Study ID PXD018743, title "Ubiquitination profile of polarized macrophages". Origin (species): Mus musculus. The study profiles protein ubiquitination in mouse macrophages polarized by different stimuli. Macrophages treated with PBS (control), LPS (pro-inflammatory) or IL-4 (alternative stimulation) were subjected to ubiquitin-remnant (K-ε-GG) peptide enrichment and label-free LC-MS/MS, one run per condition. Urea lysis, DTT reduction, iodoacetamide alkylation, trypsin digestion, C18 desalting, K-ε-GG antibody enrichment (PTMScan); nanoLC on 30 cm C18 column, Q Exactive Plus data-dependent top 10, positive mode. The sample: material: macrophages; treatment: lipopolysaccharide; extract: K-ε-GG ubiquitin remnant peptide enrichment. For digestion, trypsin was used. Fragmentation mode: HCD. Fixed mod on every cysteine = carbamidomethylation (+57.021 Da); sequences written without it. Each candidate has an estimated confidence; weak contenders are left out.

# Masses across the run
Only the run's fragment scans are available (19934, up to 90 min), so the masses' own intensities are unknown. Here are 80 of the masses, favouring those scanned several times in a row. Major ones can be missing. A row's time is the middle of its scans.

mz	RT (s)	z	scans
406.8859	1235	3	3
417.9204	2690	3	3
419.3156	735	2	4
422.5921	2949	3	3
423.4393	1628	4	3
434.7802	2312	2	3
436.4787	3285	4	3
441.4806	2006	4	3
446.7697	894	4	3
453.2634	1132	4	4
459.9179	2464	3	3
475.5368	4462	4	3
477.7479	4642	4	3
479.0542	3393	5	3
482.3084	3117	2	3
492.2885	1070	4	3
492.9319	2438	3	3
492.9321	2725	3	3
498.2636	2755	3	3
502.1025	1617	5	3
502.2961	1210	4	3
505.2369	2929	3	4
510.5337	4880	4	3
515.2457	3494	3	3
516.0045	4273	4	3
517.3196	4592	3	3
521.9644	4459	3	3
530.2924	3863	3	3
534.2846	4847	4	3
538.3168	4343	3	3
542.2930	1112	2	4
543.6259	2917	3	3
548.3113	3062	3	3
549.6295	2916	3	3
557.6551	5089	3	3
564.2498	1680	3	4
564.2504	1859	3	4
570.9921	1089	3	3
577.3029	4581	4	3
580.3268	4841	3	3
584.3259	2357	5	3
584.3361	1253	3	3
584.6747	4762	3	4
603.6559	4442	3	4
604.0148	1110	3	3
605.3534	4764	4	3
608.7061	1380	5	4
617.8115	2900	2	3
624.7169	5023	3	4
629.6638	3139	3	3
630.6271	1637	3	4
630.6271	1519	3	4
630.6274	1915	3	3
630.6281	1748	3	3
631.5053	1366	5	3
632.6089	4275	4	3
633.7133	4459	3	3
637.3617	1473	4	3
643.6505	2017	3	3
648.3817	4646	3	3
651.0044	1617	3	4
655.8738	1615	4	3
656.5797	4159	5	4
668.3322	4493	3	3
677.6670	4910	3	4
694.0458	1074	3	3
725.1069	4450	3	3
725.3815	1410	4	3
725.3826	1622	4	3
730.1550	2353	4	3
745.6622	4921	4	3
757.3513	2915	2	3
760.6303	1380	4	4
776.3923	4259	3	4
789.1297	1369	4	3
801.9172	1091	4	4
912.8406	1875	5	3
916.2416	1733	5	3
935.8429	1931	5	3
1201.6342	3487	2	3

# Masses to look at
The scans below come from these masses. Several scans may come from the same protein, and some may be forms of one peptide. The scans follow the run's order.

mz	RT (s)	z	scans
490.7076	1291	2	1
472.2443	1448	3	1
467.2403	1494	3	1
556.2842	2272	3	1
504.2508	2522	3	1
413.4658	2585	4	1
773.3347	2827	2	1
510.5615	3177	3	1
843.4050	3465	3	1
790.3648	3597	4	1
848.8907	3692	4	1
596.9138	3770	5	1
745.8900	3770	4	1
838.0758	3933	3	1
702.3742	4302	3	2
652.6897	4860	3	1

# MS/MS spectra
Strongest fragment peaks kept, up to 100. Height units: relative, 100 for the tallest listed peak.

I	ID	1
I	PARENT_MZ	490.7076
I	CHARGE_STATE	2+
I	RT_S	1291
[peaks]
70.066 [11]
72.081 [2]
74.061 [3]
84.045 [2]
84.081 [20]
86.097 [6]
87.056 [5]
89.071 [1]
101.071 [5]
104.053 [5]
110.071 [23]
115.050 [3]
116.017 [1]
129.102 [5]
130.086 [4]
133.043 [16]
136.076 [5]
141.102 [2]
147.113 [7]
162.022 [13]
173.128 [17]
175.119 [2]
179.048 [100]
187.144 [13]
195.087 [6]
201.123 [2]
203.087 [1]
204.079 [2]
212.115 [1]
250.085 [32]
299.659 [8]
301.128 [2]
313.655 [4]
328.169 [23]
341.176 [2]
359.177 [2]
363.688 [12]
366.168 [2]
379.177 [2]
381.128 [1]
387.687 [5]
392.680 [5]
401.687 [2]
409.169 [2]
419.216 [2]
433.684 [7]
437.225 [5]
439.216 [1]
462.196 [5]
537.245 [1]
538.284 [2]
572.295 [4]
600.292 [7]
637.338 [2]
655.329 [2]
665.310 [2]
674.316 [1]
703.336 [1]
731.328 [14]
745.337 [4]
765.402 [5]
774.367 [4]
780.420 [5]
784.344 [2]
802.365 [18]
Peptide matches:
- HGK[GG]YMAC, 0.95
Peaks accounted for:
179.048 → y1
250.085 → y2
381.128 → y3
195.087 → b2
437.225 → b3
600.292 → b4
731.328 → b5
366.168 → b5^2
802.365 → b6
401.687 → b6^2
419.216 → b3-18
392.680 → b6-18^2
572.295 → a4
703.336 → a5
774.367 → a6
203.087 → int MA
537.245 → int K[GG]YM
104.053 → immonium M
110.071 → immonium H
133.043 → immonium C(cam)
136.076 → immonium Y

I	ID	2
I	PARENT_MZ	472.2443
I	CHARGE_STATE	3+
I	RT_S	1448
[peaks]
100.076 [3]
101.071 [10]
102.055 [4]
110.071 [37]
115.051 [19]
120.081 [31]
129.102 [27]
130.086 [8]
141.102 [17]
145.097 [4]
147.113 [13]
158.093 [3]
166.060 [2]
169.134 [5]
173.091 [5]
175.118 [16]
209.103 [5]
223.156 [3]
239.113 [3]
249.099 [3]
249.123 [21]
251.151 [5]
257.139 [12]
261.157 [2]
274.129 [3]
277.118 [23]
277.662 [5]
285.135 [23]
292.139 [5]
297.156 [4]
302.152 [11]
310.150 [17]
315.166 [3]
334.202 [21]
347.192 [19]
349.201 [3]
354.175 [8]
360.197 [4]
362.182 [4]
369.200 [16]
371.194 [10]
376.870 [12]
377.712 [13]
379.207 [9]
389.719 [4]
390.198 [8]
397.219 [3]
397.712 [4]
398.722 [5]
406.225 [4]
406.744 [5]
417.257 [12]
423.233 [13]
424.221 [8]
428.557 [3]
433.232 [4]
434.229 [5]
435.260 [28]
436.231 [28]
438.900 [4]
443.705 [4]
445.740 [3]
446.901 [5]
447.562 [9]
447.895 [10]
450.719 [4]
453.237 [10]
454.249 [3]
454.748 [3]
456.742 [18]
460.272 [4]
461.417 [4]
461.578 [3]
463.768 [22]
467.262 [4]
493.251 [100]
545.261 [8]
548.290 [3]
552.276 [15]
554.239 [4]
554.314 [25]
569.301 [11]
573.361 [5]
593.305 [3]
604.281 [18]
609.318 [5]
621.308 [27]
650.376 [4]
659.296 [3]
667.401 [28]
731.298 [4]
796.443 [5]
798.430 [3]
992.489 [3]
Peptide matches:
- ATHLEK[GG]QGGGFR, 0.99
Peaks accounted for:
175.118 → y1
379.207 → y3
436.231 → y4
493.251 → y5
621.308 → y6
992.489 → y8
173.091 → b2
310.150 → b3
423.233 → b4
552.276 → b5
397.712 → b6^2
158.093 → y1-17
362.182 → y3-17
604.281 → y6-17
292.139 → b3-18
145.097 → a2
101.071 → immonium Q
102.055 → immonium E
110.071 → immonium H
120.081 → immonium F

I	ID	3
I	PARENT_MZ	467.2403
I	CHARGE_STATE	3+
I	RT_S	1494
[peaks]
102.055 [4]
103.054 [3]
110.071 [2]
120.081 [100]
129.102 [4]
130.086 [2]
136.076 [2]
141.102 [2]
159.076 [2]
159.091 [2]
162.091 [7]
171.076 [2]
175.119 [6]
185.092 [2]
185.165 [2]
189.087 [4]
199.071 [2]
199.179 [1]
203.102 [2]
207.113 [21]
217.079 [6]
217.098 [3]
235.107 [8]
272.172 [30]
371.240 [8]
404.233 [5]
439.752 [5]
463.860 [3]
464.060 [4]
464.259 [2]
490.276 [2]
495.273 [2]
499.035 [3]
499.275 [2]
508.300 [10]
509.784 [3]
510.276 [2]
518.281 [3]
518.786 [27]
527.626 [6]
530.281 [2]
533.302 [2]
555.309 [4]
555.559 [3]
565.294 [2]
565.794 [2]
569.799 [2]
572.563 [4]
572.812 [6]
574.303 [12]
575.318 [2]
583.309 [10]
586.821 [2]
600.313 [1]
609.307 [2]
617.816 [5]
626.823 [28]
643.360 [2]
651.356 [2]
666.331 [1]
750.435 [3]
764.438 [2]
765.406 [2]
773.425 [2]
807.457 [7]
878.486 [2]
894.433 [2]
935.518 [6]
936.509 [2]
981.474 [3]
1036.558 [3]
Peptide matches:
- FSETGAGK[GG]HVPR, 0.99
Peaks accounted for:
175.119 → y1
272.172 → y2
371.240 → y3
508.300 → y4
750.435 → y5
807.457 → y6
404.233 → y6^2
439.752 → y7^2
935.518 → y8
1036.558 → y9
518.786 → y9^2
583.309 → y10^2
626.823 → y11^2
235.107 → b2
509.784 → y9-18^2
510.276 → y9-17^2
574.303 → y10-18^2
617.816 → y11-18^2
217.098 → b2-18
207.113 → a2
159.076 → int TG
102.055 → immonium E
110.071 → immonium H
120.081 → immonium F

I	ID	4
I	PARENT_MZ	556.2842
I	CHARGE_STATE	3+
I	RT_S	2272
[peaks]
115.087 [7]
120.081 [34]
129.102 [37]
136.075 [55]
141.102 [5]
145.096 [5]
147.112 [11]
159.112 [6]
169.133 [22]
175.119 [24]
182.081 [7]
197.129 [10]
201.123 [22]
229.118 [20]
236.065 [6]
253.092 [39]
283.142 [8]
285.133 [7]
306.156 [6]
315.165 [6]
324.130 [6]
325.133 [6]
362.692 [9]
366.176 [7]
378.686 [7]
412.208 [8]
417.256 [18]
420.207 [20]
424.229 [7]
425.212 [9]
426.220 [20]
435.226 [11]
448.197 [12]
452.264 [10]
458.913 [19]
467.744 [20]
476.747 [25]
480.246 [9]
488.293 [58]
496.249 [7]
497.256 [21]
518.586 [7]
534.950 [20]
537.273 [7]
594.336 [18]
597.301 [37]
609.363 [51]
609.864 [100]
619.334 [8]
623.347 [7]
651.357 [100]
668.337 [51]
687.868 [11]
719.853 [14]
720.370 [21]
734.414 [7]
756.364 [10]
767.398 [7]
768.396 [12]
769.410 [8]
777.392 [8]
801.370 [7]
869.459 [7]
Peptide matches:
- LDHKFDLM[Oxidation]YAK[GG]R, 0.99
Peaks accounted for:
175.119 → y1
417.256 → y2
488.293 → y3
651.357 → y4
480.246 → y10^3
518.586 → y11^3
229.118 → b2
366.176 → b3
756.364 → b6
378.686 → b6^2
869.459 → b7
435.226 → b7^2
426.220 → b7-18^2
201.123 → a2
534.950 → parent-64^3
120.081 → immonium F
136.075 → immonium Y

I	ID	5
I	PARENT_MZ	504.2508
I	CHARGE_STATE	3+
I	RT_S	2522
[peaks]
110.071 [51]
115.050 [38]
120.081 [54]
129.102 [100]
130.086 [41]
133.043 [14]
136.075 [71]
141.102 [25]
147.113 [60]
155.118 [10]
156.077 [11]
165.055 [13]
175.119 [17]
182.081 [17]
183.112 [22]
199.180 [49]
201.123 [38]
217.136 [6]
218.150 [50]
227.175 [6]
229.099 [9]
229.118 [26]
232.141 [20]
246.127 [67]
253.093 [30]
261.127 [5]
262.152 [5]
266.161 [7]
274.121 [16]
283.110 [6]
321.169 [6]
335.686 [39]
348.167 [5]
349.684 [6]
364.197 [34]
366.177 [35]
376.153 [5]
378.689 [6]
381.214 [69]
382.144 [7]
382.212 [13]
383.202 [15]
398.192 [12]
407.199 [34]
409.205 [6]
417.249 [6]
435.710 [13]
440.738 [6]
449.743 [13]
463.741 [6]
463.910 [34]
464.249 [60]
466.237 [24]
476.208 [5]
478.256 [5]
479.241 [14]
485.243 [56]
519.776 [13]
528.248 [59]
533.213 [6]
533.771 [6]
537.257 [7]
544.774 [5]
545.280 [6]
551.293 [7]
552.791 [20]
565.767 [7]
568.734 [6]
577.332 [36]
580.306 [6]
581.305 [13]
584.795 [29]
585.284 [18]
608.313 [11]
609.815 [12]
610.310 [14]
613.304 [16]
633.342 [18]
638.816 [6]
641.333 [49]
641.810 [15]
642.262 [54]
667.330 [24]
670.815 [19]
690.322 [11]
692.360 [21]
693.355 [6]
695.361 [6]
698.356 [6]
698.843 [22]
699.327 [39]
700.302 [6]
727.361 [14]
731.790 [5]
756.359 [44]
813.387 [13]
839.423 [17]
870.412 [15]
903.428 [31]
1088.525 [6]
Peptide matches:
- LDHK[GG]FDLM[Oxidation]YAK, 0.99
Peaks accounted for:
147.113 → y1
218.150 → y2
381.214 → y3
528.248 → y4
641.333 → y5
321.169 → y5^2
756.359 → y6
378.689 → y6^2
903.428 → y7
641.810 → y9^2
699.327 → y10^2
229.118 → b2
366.177 → b3
608.313 → b4
870.412 → b6
435.710 → b6^2
565.767 → b8^2
129.102 → y1-18
130.086 → y1-17
464.249 → y4-64
577.332 → y5-64
692.360 → y6-64
839.423 → y7-64
609.815 → y9-64^2
667.330 → y10-64^2
690.322 → y10-18^2
348.167 → b3-18
201.123 → a2
376.153 → int DLM[Oxidation]
382.144 → int M[Oxidation]YA
110.071 → immonium H
120.081 → immonium F
136.075 → immonium Y

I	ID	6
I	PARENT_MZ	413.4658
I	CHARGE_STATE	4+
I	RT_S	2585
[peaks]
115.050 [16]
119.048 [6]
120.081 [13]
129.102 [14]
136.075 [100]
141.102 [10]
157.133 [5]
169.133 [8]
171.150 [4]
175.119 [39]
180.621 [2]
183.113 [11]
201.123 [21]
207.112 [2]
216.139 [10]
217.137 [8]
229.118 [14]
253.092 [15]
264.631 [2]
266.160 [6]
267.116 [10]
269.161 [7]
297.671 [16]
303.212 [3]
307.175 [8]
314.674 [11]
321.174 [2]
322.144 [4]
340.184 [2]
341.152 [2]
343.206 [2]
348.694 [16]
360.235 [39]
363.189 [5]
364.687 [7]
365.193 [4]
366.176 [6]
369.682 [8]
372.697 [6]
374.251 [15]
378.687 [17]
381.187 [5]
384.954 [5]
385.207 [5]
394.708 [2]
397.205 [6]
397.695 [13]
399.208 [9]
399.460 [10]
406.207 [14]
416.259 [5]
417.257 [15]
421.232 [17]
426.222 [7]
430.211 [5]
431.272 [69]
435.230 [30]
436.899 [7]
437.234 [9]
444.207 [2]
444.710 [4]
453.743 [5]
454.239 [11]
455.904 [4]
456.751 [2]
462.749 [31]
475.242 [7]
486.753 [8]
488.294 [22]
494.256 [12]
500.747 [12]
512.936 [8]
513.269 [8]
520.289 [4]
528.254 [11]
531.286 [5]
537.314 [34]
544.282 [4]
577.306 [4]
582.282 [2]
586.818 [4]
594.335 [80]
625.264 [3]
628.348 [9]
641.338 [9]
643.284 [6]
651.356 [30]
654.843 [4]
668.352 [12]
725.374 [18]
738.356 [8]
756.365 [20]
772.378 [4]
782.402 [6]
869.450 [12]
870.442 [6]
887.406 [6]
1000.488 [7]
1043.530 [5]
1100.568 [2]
Against scan 4, the neutral mass is about 16.00 Da lighter. Shared peaks include scan 4's b6, b6^2, b7, b7^2, y1, y2, y3 and y4.
Peptide matches:
- LDHKFDLMYAK[GG]R, 0.99
Peaks accounted for:
175.119 → y1
417.257 → y2
488.294 → y3
651.356 → y4
782.402 → y5
229.118 → b2
366.176 → b3
641.338 → b5
321.174 → b5^2
756.365 → b6
378.687 → b6^2
869.450 → b7
435.230 → b7^2
1000.488 → b8
500.747 → b8^2
582.282 → b9^2
738.356 → b6-18
369.682 → b6-18^2
426.222 → b7-18^2
201.123 → a2
381.187 → int DHK
528.254 → int DHKF
120.081 → immonium F
136.075 → immonium Y

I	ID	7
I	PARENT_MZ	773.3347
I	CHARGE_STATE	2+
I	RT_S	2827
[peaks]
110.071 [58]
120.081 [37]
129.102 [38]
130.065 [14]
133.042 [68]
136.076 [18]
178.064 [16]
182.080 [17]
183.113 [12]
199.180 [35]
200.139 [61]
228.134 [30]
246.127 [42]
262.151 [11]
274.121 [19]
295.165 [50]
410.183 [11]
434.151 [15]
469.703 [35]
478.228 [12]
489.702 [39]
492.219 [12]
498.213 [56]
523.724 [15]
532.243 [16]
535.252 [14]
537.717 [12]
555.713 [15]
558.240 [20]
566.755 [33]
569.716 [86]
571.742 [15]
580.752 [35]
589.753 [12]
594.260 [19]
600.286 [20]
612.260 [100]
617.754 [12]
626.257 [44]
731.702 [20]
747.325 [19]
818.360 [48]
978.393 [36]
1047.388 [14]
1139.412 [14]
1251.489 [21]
Peptide matches:
- HGK[GG]YM[Oxidation]ACCLLY, 0.99
Peaks accounted for:
182.080 → y1
295.165 → y2
600.286 → b4
747.325 → b5
818.360 → b6
978.393 → b7
489.702 → b7^2
569.716 → b8^2
1251.489 → b9
626.257 → b9^2
434.151 → int CCL
110.071 → immonium H
133.042 → immonium C(cam)
136.076 → immonium Y

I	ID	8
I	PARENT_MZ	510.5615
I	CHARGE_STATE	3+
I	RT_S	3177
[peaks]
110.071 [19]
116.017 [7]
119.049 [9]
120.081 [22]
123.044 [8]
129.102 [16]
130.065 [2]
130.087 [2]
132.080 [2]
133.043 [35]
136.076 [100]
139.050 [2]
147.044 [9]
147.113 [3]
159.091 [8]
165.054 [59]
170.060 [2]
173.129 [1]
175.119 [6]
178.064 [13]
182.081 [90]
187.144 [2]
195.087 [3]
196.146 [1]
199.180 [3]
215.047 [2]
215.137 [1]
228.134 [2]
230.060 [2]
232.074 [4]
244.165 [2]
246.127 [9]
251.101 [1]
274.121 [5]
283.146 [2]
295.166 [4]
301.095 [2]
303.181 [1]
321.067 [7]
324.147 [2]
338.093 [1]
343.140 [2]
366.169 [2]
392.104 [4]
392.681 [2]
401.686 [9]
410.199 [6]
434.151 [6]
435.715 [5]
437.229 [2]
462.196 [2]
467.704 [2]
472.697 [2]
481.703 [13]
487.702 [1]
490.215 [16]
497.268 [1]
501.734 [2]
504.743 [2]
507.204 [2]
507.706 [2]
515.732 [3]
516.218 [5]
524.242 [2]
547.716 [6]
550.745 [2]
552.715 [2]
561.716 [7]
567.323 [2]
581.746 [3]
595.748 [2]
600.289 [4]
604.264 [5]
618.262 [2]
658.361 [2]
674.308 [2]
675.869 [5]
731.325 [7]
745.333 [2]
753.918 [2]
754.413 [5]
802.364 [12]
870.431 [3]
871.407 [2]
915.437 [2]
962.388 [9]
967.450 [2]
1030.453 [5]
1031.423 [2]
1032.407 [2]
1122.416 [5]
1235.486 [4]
Compared with scan 7, this peptide measures about 15.99 Da lighter. Shared peaks include that scan's b4, y1 and y2. Shifted by that mass, divided by the ion's charge: scan 7's b5 to 731.325, b6 to 802.364, b7 to 962.388, b7^2 to 481.703, b8^2 to 561.716.
Peptide matches:
- HGK[GG]YMACCLLY, 0.99
Peaks accounted for:
182.081 → y1
295.166 → y2
195.087 → b2
437.229 → b3
600.289 → b4
731.325 → b5
366.169 → b5^2
802.364 → b6
401.686 → b6^2
962.388 → b7
481.703 → b7^2
1122.416 → b8
561.716 → b8^2
618.262 → b9^2
392.681 → b6-18^2
472.697 → b7-18^2
552.715 → b8-18^2
232.074 → int AC
246.127 → int CL-28
274.121 → int CL
321.067 → int CC
392.104 → int ACC
434.151 → int CCL
110.071 → immonium H
133.043 → immonium C(cam)
136.076 → immonium Y

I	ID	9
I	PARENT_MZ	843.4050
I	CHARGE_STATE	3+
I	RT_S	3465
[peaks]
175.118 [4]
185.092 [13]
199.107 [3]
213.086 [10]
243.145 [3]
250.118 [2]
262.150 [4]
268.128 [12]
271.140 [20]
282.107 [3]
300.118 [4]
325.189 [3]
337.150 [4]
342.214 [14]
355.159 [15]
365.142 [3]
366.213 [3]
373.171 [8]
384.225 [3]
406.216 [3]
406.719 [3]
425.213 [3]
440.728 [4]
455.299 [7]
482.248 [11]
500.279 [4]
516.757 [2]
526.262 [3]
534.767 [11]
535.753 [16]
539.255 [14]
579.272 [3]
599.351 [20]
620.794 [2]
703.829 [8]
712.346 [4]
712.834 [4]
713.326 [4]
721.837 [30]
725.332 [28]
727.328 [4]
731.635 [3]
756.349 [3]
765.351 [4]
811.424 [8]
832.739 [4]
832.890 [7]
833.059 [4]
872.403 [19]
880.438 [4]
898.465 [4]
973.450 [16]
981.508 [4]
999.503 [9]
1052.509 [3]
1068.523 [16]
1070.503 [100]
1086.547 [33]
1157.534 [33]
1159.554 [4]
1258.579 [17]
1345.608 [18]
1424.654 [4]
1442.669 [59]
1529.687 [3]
Peptide matches:
- VK[GG]LGSPDSTSPSTSPTFWNYSR, 0.99
Peaks accounted for:
175.118 → y1
262.150 → y2
425.213 → y3
539.255 → y4
725.332 → y5
872.403 → y6
973.450 → y7
1070.503 → y8
535.753 → y8^2
1157.534 → y9
579.272 → y9^2
1258.579 → y10
1345.608 → y11
1442.669 → y12
721.837 → y12^2
1529.687 → y13
765.351 → y13^2
342.214 → b2
455.299 → b3
599.351 → b5
811.424 → b7
406.216 → b7^2
898.465 → b8
999.503 → b9
1086.547 → b10
1052.509 → b19^2
620.794 → y10-18^2
1424.654 → y12-18
712.834 → y12-18^2
713.326 → y12-17^2
756.349 → y13-18^2
325.189 → b2-17
880.438 → b8-18
440.728 → b8-18^2
981.508 → b9-18
1068.523 → b10-18
534.767 → b10-18^2
185.092 → int SP
199.107 → int PT
213.086 → int PD
282.107 → int SPD-18
300.118 → int SPD
365.142 → int NYS
373.171 → int STSP
500.279 → int K[GG]LGS

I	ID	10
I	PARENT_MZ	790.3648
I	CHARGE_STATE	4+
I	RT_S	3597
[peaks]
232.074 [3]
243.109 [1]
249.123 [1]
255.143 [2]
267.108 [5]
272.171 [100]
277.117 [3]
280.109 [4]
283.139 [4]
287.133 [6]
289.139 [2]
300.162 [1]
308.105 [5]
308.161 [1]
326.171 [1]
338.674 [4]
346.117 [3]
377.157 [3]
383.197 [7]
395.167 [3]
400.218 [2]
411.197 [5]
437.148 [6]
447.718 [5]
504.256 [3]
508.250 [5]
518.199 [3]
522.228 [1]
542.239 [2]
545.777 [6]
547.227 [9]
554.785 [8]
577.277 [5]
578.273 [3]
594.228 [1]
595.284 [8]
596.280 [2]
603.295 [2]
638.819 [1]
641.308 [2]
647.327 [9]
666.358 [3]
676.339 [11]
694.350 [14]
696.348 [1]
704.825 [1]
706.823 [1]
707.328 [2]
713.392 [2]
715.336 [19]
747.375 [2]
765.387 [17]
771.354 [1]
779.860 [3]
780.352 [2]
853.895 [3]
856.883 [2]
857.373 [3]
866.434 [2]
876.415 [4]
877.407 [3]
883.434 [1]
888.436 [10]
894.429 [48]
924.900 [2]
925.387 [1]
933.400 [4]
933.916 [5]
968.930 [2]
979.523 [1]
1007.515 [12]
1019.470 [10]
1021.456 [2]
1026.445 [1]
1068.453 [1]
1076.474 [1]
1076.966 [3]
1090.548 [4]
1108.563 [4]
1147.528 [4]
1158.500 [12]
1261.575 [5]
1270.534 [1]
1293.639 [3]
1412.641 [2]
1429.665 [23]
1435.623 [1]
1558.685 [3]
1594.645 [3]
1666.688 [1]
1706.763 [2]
Peptide matches:
- HEQLSVAEITNACFEPANQMVK[GG]CDPR, 0.99
Peaks accounted for:
272.171 → y2
547.227 → y4
888.436 → y6
1019.470 → y7
1147.528 → y8
1261.575 → y9
1429.665 → y11
715.336 → y11^2
779.860 → y12^2
933.400 → y14^2
968.930 → y15^2
1076.474 → y17^2
267.108 → b2
395.167 → b3
508.250 → b4
595.284 → b5
694.350 → b6
765.387 → b7
383.197 → b7^2
894.429 → b8
447.718 → b8^2
1007.515 → b9
504.256 → b9^2
1108.563 → b10
554.785 → b10^2
1293.639 → b12
647.327 → b12^2
255.143 → y2-17
771.354 → y5-18
1412.641 → y11-17
706.823 → y11-17^2
924.900 → y14-17^2
377.157 → b3-18
577.277 → b5-18
289.139 → b5-18^2
676.339 → b6-18
338.674 → b6-18^2
747.375 → b7-18
876.415 → b8-18
877.407 → b8-17
1090.548 → b10-18
545.777 → b10-18^2
603.295 → b11-17^2
856.883 → b15-17^2
1435.623 → b24-17^2
666.358 → a6
866.434 → a8
979.523 → a9
232.074 → int AC
243.109 → int NQ
249.123 → int FE-28
277.117 → int FE
280.109 → int CF-28
283.139 → int PAN
287.133 → int TNA
308.105 → int CF
346.117 → int NAC
400.218 → int ITNA
411.197 → int PANQ
437.148 → int CFE
518.199 → int K[GG]CD
542.239 → int PANQM
641.308 → int PANQMV

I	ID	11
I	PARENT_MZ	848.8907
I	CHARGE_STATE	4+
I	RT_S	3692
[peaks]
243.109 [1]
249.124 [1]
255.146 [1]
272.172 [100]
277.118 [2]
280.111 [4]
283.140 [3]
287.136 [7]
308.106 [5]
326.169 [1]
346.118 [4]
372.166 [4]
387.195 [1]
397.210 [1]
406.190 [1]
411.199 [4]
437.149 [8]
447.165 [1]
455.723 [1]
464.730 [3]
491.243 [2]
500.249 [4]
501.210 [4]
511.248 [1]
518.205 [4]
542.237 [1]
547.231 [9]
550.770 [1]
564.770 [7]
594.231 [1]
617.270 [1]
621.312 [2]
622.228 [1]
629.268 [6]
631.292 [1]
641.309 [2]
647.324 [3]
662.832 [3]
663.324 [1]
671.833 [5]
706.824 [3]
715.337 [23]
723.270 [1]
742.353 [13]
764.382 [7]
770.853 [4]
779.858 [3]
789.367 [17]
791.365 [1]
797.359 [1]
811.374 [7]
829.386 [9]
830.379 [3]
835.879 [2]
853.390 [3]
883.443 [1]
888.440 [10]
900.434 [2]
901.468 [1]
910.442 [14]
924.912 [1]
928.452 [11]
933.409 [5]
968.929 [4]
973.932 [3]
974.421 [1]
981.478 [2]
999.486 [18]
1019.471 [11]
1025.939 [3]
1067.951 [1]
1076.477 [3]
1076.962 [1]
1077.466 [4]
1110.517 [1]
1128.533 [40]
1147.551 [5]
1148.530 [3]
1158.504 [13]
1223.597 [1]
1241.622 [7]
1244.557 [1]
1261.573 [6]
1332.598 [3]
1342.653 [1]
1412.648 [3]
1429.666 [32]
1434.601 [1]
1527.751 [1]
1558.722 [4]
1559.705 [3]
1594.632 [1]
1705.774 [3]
Against scan 10, the neutral mass is about 234.10 Da heavier. Recurring here: that scan's y8, y9, y11, y11^2, y12^2, y14^2, y15^2 and y17^2. Shifted by that mass: scan 10's b2 to 501.210 (b4 here), b3 to 629.268 (b5 here), b4 to 742.353 (b6 here), b5 to 829.386 (b7 here), b6 to 928.452 (b8 here).
Peptide matches:
- AYHEQLSVAEITNACFEPANQMVK[GG]CDPR, 0.99
Peaks accounted for:
272.172 → y2
387.195 → y3
547.231 → y4
789.367 → y5
888.440 → y6
1019.471 → y7
1147.551 → y8
1261.573 → y9
631.292 → y9^2
1332.598 → y10
1429.666 → y11
715.337 → y11^2
1558.722 → y12
779.858 → y12^2
1705.774 → y13
853.390 → y13^2
933.409 → y14^2
968.929 → y15^2
1025.939 → y16^2
1076.477 → y17^2
372.166 → b3
501.210 → b4
629.268 → b5
742.353 → b6
829.386 → b7
928.452 → b8
464.730 → b8^2
999.486 → b9
500.249 → b9^2
1128.533 → b10
564.770 → b10^2
1241.622 → b11
621.312 → b11^2
1342.653 → b12
671.833 → b12^2
1527.751 → b14
764.382 → b14^2
255.146 → y2-17
1244.557 → y9-17
1412.648 → y11-17
706.824 → y11-17^2
770.853 → y12-18^2
1067.951 → y17-17^2
811.374 → b7-18
406.190 → b7-18^2
910.442 → b8-18
455.723 → b8-18^2
981.478 → b9-18
491.243 → b9-18^2
1110.517 → b10-18
1223.597 → b11-18
662.832 → b12-18^2
663.324 → b12-17^2
835.879 → b15-17^2
973.932 → b17-17^2
243.109 → int NQ
249.124 → int FE-28
277.118 → int FE
280.111 → int CF-28
283.140 → int PAN
287.136 → int TNA
308.106 → int CF
346.118 → int NAC
411.199 → int PANQ
437.149 → int CFE
447.165 → int TNAC
518.205 → int K[GG]CD
542.237 → int PANQM
617.270 → int VK[GG]CD
641.309 → int PANQMV

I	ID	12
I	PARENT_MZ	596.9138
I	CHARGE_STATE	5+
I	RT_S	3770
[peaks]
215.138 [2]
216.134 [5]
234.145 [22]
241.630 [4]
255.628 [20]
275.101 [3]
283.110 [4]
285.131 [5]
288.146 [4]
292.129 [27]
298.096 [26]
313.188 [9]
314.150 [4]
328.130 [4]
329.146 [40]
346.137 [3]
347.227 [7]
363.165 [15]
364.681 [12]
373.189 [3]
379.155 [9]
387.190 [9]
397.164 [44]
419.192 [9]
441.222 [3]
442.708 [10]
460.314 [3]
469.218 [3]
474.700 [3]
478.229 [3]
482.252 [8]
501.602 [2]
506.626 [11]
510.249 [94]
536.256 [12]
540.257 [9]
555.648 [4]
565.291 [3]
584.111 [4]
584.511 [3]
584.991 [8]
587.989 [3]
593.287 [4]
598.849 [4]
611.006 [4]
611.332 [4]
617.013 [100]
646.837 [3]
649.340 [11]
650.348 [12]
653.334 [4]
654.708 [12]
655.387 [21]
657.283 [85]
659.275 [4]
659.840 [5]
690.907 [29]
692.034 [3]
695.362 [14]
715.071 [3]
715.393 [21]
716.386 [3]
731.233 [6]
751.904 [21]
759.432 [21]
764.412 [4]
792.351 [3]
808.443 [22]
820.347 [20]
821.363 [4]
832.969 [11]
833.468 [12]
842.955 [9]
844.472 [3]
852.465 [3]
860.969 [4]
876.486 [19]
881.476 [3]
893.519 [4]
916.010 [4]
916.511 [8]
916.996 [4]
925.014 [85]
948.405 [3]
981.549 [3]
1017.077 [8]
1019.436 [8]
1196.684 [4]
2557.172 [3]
Peptide matches:
- HCVLM[Oxidation]YQALPSFHAIFRPHQALLSK, 0.99
Peaks accounted for:
234.145 → y2
347.227 → y3
460.314 → y4
893.519 → y8
1196.684 → y10
598.849 → y10^2
655.387 → y11^2
690.907 → y12^2
759.432 → y13^2
506.626 → y13^3
832.969 → y14^2
555.648 → y14^3
876.486 → y15^2
925.014 → y16^2
617.013 → y16^3
981.549 → y17^2
654.708 → y17^3
1017.077 → y18^2
298.096 → b2
397.164 → b3
510.249 → b4
255.628 → b4^2
657.283 → b5
329.146 → b5^2
820.347 → b6
948.405 → b7
474.700 → b7^2
1019.436 → b8
216.134 → y2-18
916.010 → y16-18^2
379.155 → b3-18
593.287 → b5-64
792.351 → b13-17^2
482.252 → a4
584.111 → parent-64^5
285.131 → int FH
292.129 → int YQ
313.188 → int QAL
363.165 → int YQA
373.189 → int CVL
469.218 → int PSFH
540.257 → int PSFHA
653.334 → int PSFHAI
833.468 → y14^2 isotope
916.511 → y16-18^2 isotope

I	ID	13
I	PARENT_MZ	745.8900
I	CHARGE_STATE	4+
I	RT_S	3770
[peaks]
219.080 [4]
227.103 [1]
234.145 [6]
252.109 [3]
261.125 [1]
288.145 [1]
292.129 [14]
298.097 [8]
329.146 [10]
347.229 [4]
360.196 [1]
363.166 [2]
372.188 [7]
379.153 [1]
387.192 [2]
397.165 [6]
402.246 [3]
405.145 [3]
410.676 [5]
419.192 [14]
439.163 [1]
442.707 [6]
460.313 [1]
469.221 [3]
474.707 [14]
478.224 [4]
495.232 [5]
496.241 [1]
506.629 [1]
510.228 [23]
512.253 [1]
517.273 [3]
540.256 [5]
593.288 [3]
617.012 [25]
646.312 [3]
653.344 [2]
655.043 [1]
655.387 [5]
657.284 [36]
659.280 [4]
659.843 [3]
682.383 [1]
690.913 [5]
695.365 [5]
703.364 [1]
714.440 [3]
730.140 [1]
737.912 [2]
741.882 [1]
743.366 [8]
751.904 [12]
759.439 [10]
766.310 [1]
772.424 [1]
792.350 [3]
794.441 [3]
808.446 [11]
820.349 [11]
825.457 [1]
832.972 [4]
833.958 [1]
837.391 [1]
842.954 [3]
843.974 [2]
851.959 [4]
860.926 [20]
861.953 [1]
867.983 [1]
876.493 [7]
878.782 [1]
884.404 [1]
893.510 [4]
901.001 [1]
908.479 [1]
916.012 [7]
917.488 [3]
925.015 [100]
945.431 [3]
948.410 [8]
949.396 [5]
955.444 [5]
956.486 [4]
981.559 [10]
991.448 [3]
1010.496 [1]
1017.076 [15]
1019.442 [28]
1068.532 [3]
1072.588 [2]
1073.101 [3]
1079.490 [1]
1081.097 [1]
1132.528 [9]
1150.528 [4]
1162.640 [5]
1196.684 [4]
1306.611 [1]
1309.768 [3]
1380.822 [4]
Same neutral mass as scan 12, in a different charge state and at about the same time. The peaks in common include that scan's y13^2, y13^3, y14^2, y15^2, y16^2, y16^3, y17^2 and y18^2.
Peptide matches:
- HCVLM[Oxidation]YQALPSFHAIFRPHQALLSK, 0.99
Peaks accounted for:
234.145 → y2
347.229 → y3
460.313 → y4
893.510 → y8
1196.684 → y10
1309.768 → y11
655.387 → y11^2
1380.822 → y12
690.913 → y12^2
759.439 → y13^2
506.629 → y13^3
832.972 → y14^2
876.493 → y15^2
925.015 → y16^2
617.012 → y16^3
981.559 → y17^2
1017.076 → y18^2
1081.097 → y19^2
1162.640 → y20^2
298.097 → b2
397.165 → b3
657.284 → b5
329.146 → b5^2
820.349 → b6
410.676 → b6^2
948.410 → b7
474.707 → b7^2
1019.442 → b8
510.228 → b8^2
1132.528 → b9
878.782 → b22^3
867.983 → y15-17^2
916.012 → y16-18^2
1072.588 → y19-17^2
379.153 → b3-18
593.288 → b5-64
884.404 → b7-64
955.444 → b8-64
1068.532 → b9-64
792.350 → b13-17^2
991.448 → a8
261.125 → int LM[Oxidation]
292.129 → int YQ
360.196 → int VLM[Oxidation]
363.166 → int YQA
439.163 → int M[Oxidation]YQ
469.221 → int PSFH
540.256 → int PSFHA
653.344 → int PSFHAI

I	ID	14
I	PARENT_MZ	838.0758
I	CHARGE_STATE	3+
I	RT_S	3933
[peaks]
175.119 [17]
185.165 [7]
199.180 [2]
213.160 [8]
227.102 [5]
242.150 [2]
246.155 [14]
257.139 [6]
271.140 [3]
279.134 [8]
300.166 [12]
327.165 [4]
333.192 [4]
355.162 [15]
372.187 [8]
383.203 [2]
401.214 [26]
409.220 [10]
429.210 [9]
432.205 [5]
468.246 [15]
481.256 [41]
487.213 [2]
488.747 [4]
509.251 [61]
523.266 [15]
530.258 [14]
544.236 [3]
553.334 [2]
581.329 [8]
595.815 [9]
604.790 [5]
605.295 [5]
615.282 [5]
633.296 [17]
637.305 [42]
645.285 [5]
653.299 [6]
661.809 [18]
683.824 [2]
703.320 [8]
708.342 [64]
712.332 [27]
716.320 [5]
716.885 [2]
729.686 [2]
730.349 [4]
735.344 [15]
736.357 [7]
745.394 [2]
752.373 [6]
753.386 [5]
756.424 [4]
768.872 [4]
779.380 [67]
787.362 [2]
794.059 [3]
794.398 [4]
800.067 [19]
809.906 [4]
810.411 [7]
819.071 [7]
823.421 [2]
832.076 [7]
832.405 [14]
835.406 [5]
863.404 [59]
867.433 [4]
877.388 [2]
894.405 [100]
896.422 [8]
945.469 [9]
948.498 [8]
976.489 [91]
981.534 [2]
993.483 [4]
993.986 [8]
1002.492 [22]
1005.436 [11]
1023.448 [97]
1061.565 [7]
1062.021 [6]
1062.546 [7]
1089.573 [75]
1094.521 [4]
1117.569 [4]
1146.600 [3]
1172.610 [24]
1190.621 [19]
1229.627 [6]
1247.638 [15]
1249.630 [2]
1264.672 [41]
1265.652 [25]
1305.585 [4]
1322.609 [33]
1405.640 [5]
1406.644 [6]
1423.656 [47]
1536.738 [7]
Peptide matches:
- [Gln->pyro-Glu]-QLFHPEQLITGK[GG]EDAANNYAR, 0.99
Peaks accounted for:
175.119 → y1
246.155 → y2
409.220 → y3
523.266 → y4
637.305 → y5
708.342 → y6
779.380 → y7
894.405 → y8
1023.448 → y9
633.296 → y10^2
1322.609 → y11
661.809 → y11^2
1423.656 → y12
712.332 → y12^2
1536.738 → y13
768.872 → y13^2
1002.492 → y17^2
372.187 → b3
509.251 → b4
735.344 → b6
863.404 → b7
432.205 → b7^2
976.489 → b8
488.747 → b8^2
1089.573 → b9
1190.621 → b10
595.815 → b10^2
1247.638 → b11
745.394 → b12^2
867.433 → b14^2
877.388 → y8-17
1005.436 → y9-18
1305.585 → y11-17
653.299 → y11-17^2
1405.640 → y12-18
703.320 → y12-18^2
993.483 → y17-18^2
993.986 → y17-17^2
1062.021 → y18-18^2
355.162 → b3-17
1172.610 → b10-18
1229.627 → b11-18
481.256 → a4
835.406 → a7
948.498 → a8
832.076 → parent-18^3
832.405 → parent-17^3
227.102 → int PE
242.150 → int QL
300.166 → int GK[GG]
383.203 → int TGK[GG]-18
401.214 → int TGK[GG]
429.210 → int GK[GG]E
468.246 → int PEQL
487.213 → int K[GG]ED
530.258 → int TGK[GG]E
544.236 → int GK[GG]ED
581.329 → int PEQLI
1406.644 → y12-18 isotope

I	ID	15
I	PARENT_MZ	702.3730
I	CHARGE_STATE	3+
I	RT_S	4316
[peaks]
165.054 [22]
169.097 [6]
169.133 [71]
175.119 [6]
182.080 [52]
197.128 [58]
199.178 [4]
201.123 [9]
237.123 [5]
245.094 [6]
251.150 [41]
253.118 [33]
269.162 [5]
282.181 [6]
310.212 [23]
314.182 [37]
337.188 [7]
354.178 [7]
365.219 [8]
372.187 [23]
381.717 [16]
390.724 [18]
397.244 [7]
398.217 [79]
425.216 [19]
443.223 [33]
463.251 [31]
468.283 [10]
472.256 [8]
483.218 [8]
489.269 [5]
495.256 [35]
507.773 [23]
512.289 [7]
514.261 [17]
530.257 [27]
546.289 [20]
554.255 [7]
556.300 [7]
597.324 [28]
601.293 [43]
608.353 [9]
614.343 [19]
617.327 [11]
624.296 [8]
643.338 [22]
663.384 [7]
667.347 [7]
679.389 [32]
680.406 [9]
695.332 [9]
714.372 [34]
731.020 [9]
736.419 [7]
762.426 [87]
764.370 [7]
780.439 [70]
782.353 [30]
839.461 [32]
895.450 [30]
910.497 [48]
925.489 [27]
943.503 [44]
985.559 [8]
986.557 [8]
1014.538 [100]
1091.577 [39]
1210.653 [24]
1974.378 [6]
Peptide matches:
- IHFPLATYAPVISAEK[GG]AY, 0.99
Peaks accounted for:
182.080 → y1
253.118 → y2
495.256 → y3
624.296 → y4
695.332 → y5
895.450 → y7
1091.577 → y9
546.289 → y9^2
251.150 → b2
398.217 → b3
608.353 → b5
679.389 → b6
780.439 → b7
390.724 → b7^2
943.503 → b8
472.256 → b8^2
1014.538 → b9
507.773 → b9^2
556.300 → b10^2
1210.653 → b11
762.426 → b7-18
381.717 → b7-18^2
925.489 → b8-18
463.251 → b8-18^2
169.097 → int AP
169.133 → int PV-28
197.128 → int PV
201.123 → int IS
282.181 → int PLA
310.212 → int PVI
314.182 → int K[GG]A
354.178 → int EK[GG]-18
372.187 → int EK[GG]
397.244 → int PVIS
425.216 → int AEK[GG]-18
443.223 → int AEK[GG]
468.283 → int PVISA
514.261 → int AEK[GG]A
530.257 → int SAEK[GG]
597.324 → int PVISAE
617.327 → int PLATYA

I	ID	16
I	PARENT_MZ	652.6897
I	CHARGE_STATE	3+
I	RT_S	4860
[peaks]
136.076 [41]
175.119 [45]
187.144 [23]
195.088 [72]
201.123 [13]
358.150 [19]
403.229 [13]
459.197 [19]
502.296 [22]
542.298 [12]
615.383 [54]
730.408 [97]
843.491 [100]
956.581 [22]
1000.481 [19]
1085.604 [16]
Peptide matches:
- GHYTIGK[GG]EIIDLVLDR, 0.99
Peaks accounted for:
175.119 → y1
403.229 → y3
502.296 → y4
615.383 → y5
730.408 → y6
843.491 → y7
956.581 → y8
1085.604 → y9
195.088 → b2
358.150 → b3
459.197 → b4
1000.481 → b8
136.076 → immonium Y

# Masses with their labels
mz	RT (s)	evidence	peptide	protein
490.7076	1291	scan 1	HGK[GG]YMAC	Tuba1a (or a close relative)
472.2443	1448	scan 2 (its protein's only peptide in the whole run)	ATHLEK[GG]QGGGFR	Urgcp (rests on one peptide)
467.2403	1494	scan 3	FSETGAGK[GG]HVPR	Tuba1a (or a close relative)
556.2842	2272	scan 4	LDHKFDLM[Oxidation]YAK[GG]R	Tuba1a (or a close relative)
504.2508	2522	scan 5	LDHK[GG]FDLM[Oxidation]YAK	Tuba1a (or a close relative)
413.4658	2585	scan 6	LDHKFDLMYAK[GG]R	Tuba1a (or a close relative)
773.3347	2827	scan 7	HGK[GG]YM[Oxidation]ACCLLY	Tuba1a (or a close relative)
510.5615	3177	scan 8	HGK[GG]YMACCLLY	Tuba1a (or a close relative)
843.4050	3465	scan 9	VK[GG]LGSPDSTSPSTSPTFWNYSR	Tmem209
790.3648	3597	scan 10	HEQLSVAEITNACFEPANQMVK[GG]CDPR	Tuba1a (or a close relative)
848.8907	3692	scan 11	AYHEQLSVAEITNACFEPANQMVK[GG]CDPR	Tuba1a (or a close relative)
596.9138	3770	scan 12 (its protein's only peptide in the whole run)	HCVLM[Oxidation]YQALPSFHAIFRPHQALLSK	Nop14 (rests on one peptide)
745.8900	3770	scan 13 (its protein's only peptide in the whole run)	HCVLM[Oxidation]YQALPSFHAIFRPHQALLSK	Nop14 (rests on one peptide)
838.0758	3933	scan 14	[Gln->pyro-Glu]-QLFHPEQLITGK[GG]EDAANNYAR	Tuba1a (or a close relative)
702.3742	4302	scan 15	IHFPLATYAPVISAEK[GG]AY	Tuba1a (or a close relative)
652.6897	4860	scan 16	GHYTIGK[GG]EIIDLVLDR	Tuba1a (or a close relative)

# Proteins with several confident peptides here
- Scans 1, 3, 4, 5, 6, 7, 8, 10, 11, 14, 15 and 16: 10 peptides of Tubulin alpha-1A chain (Tuba1a, P68369). These scans cover residues 53-64, 85-121, 265-319 and 391-402 of its 451 residues. Each could also come from a close relative.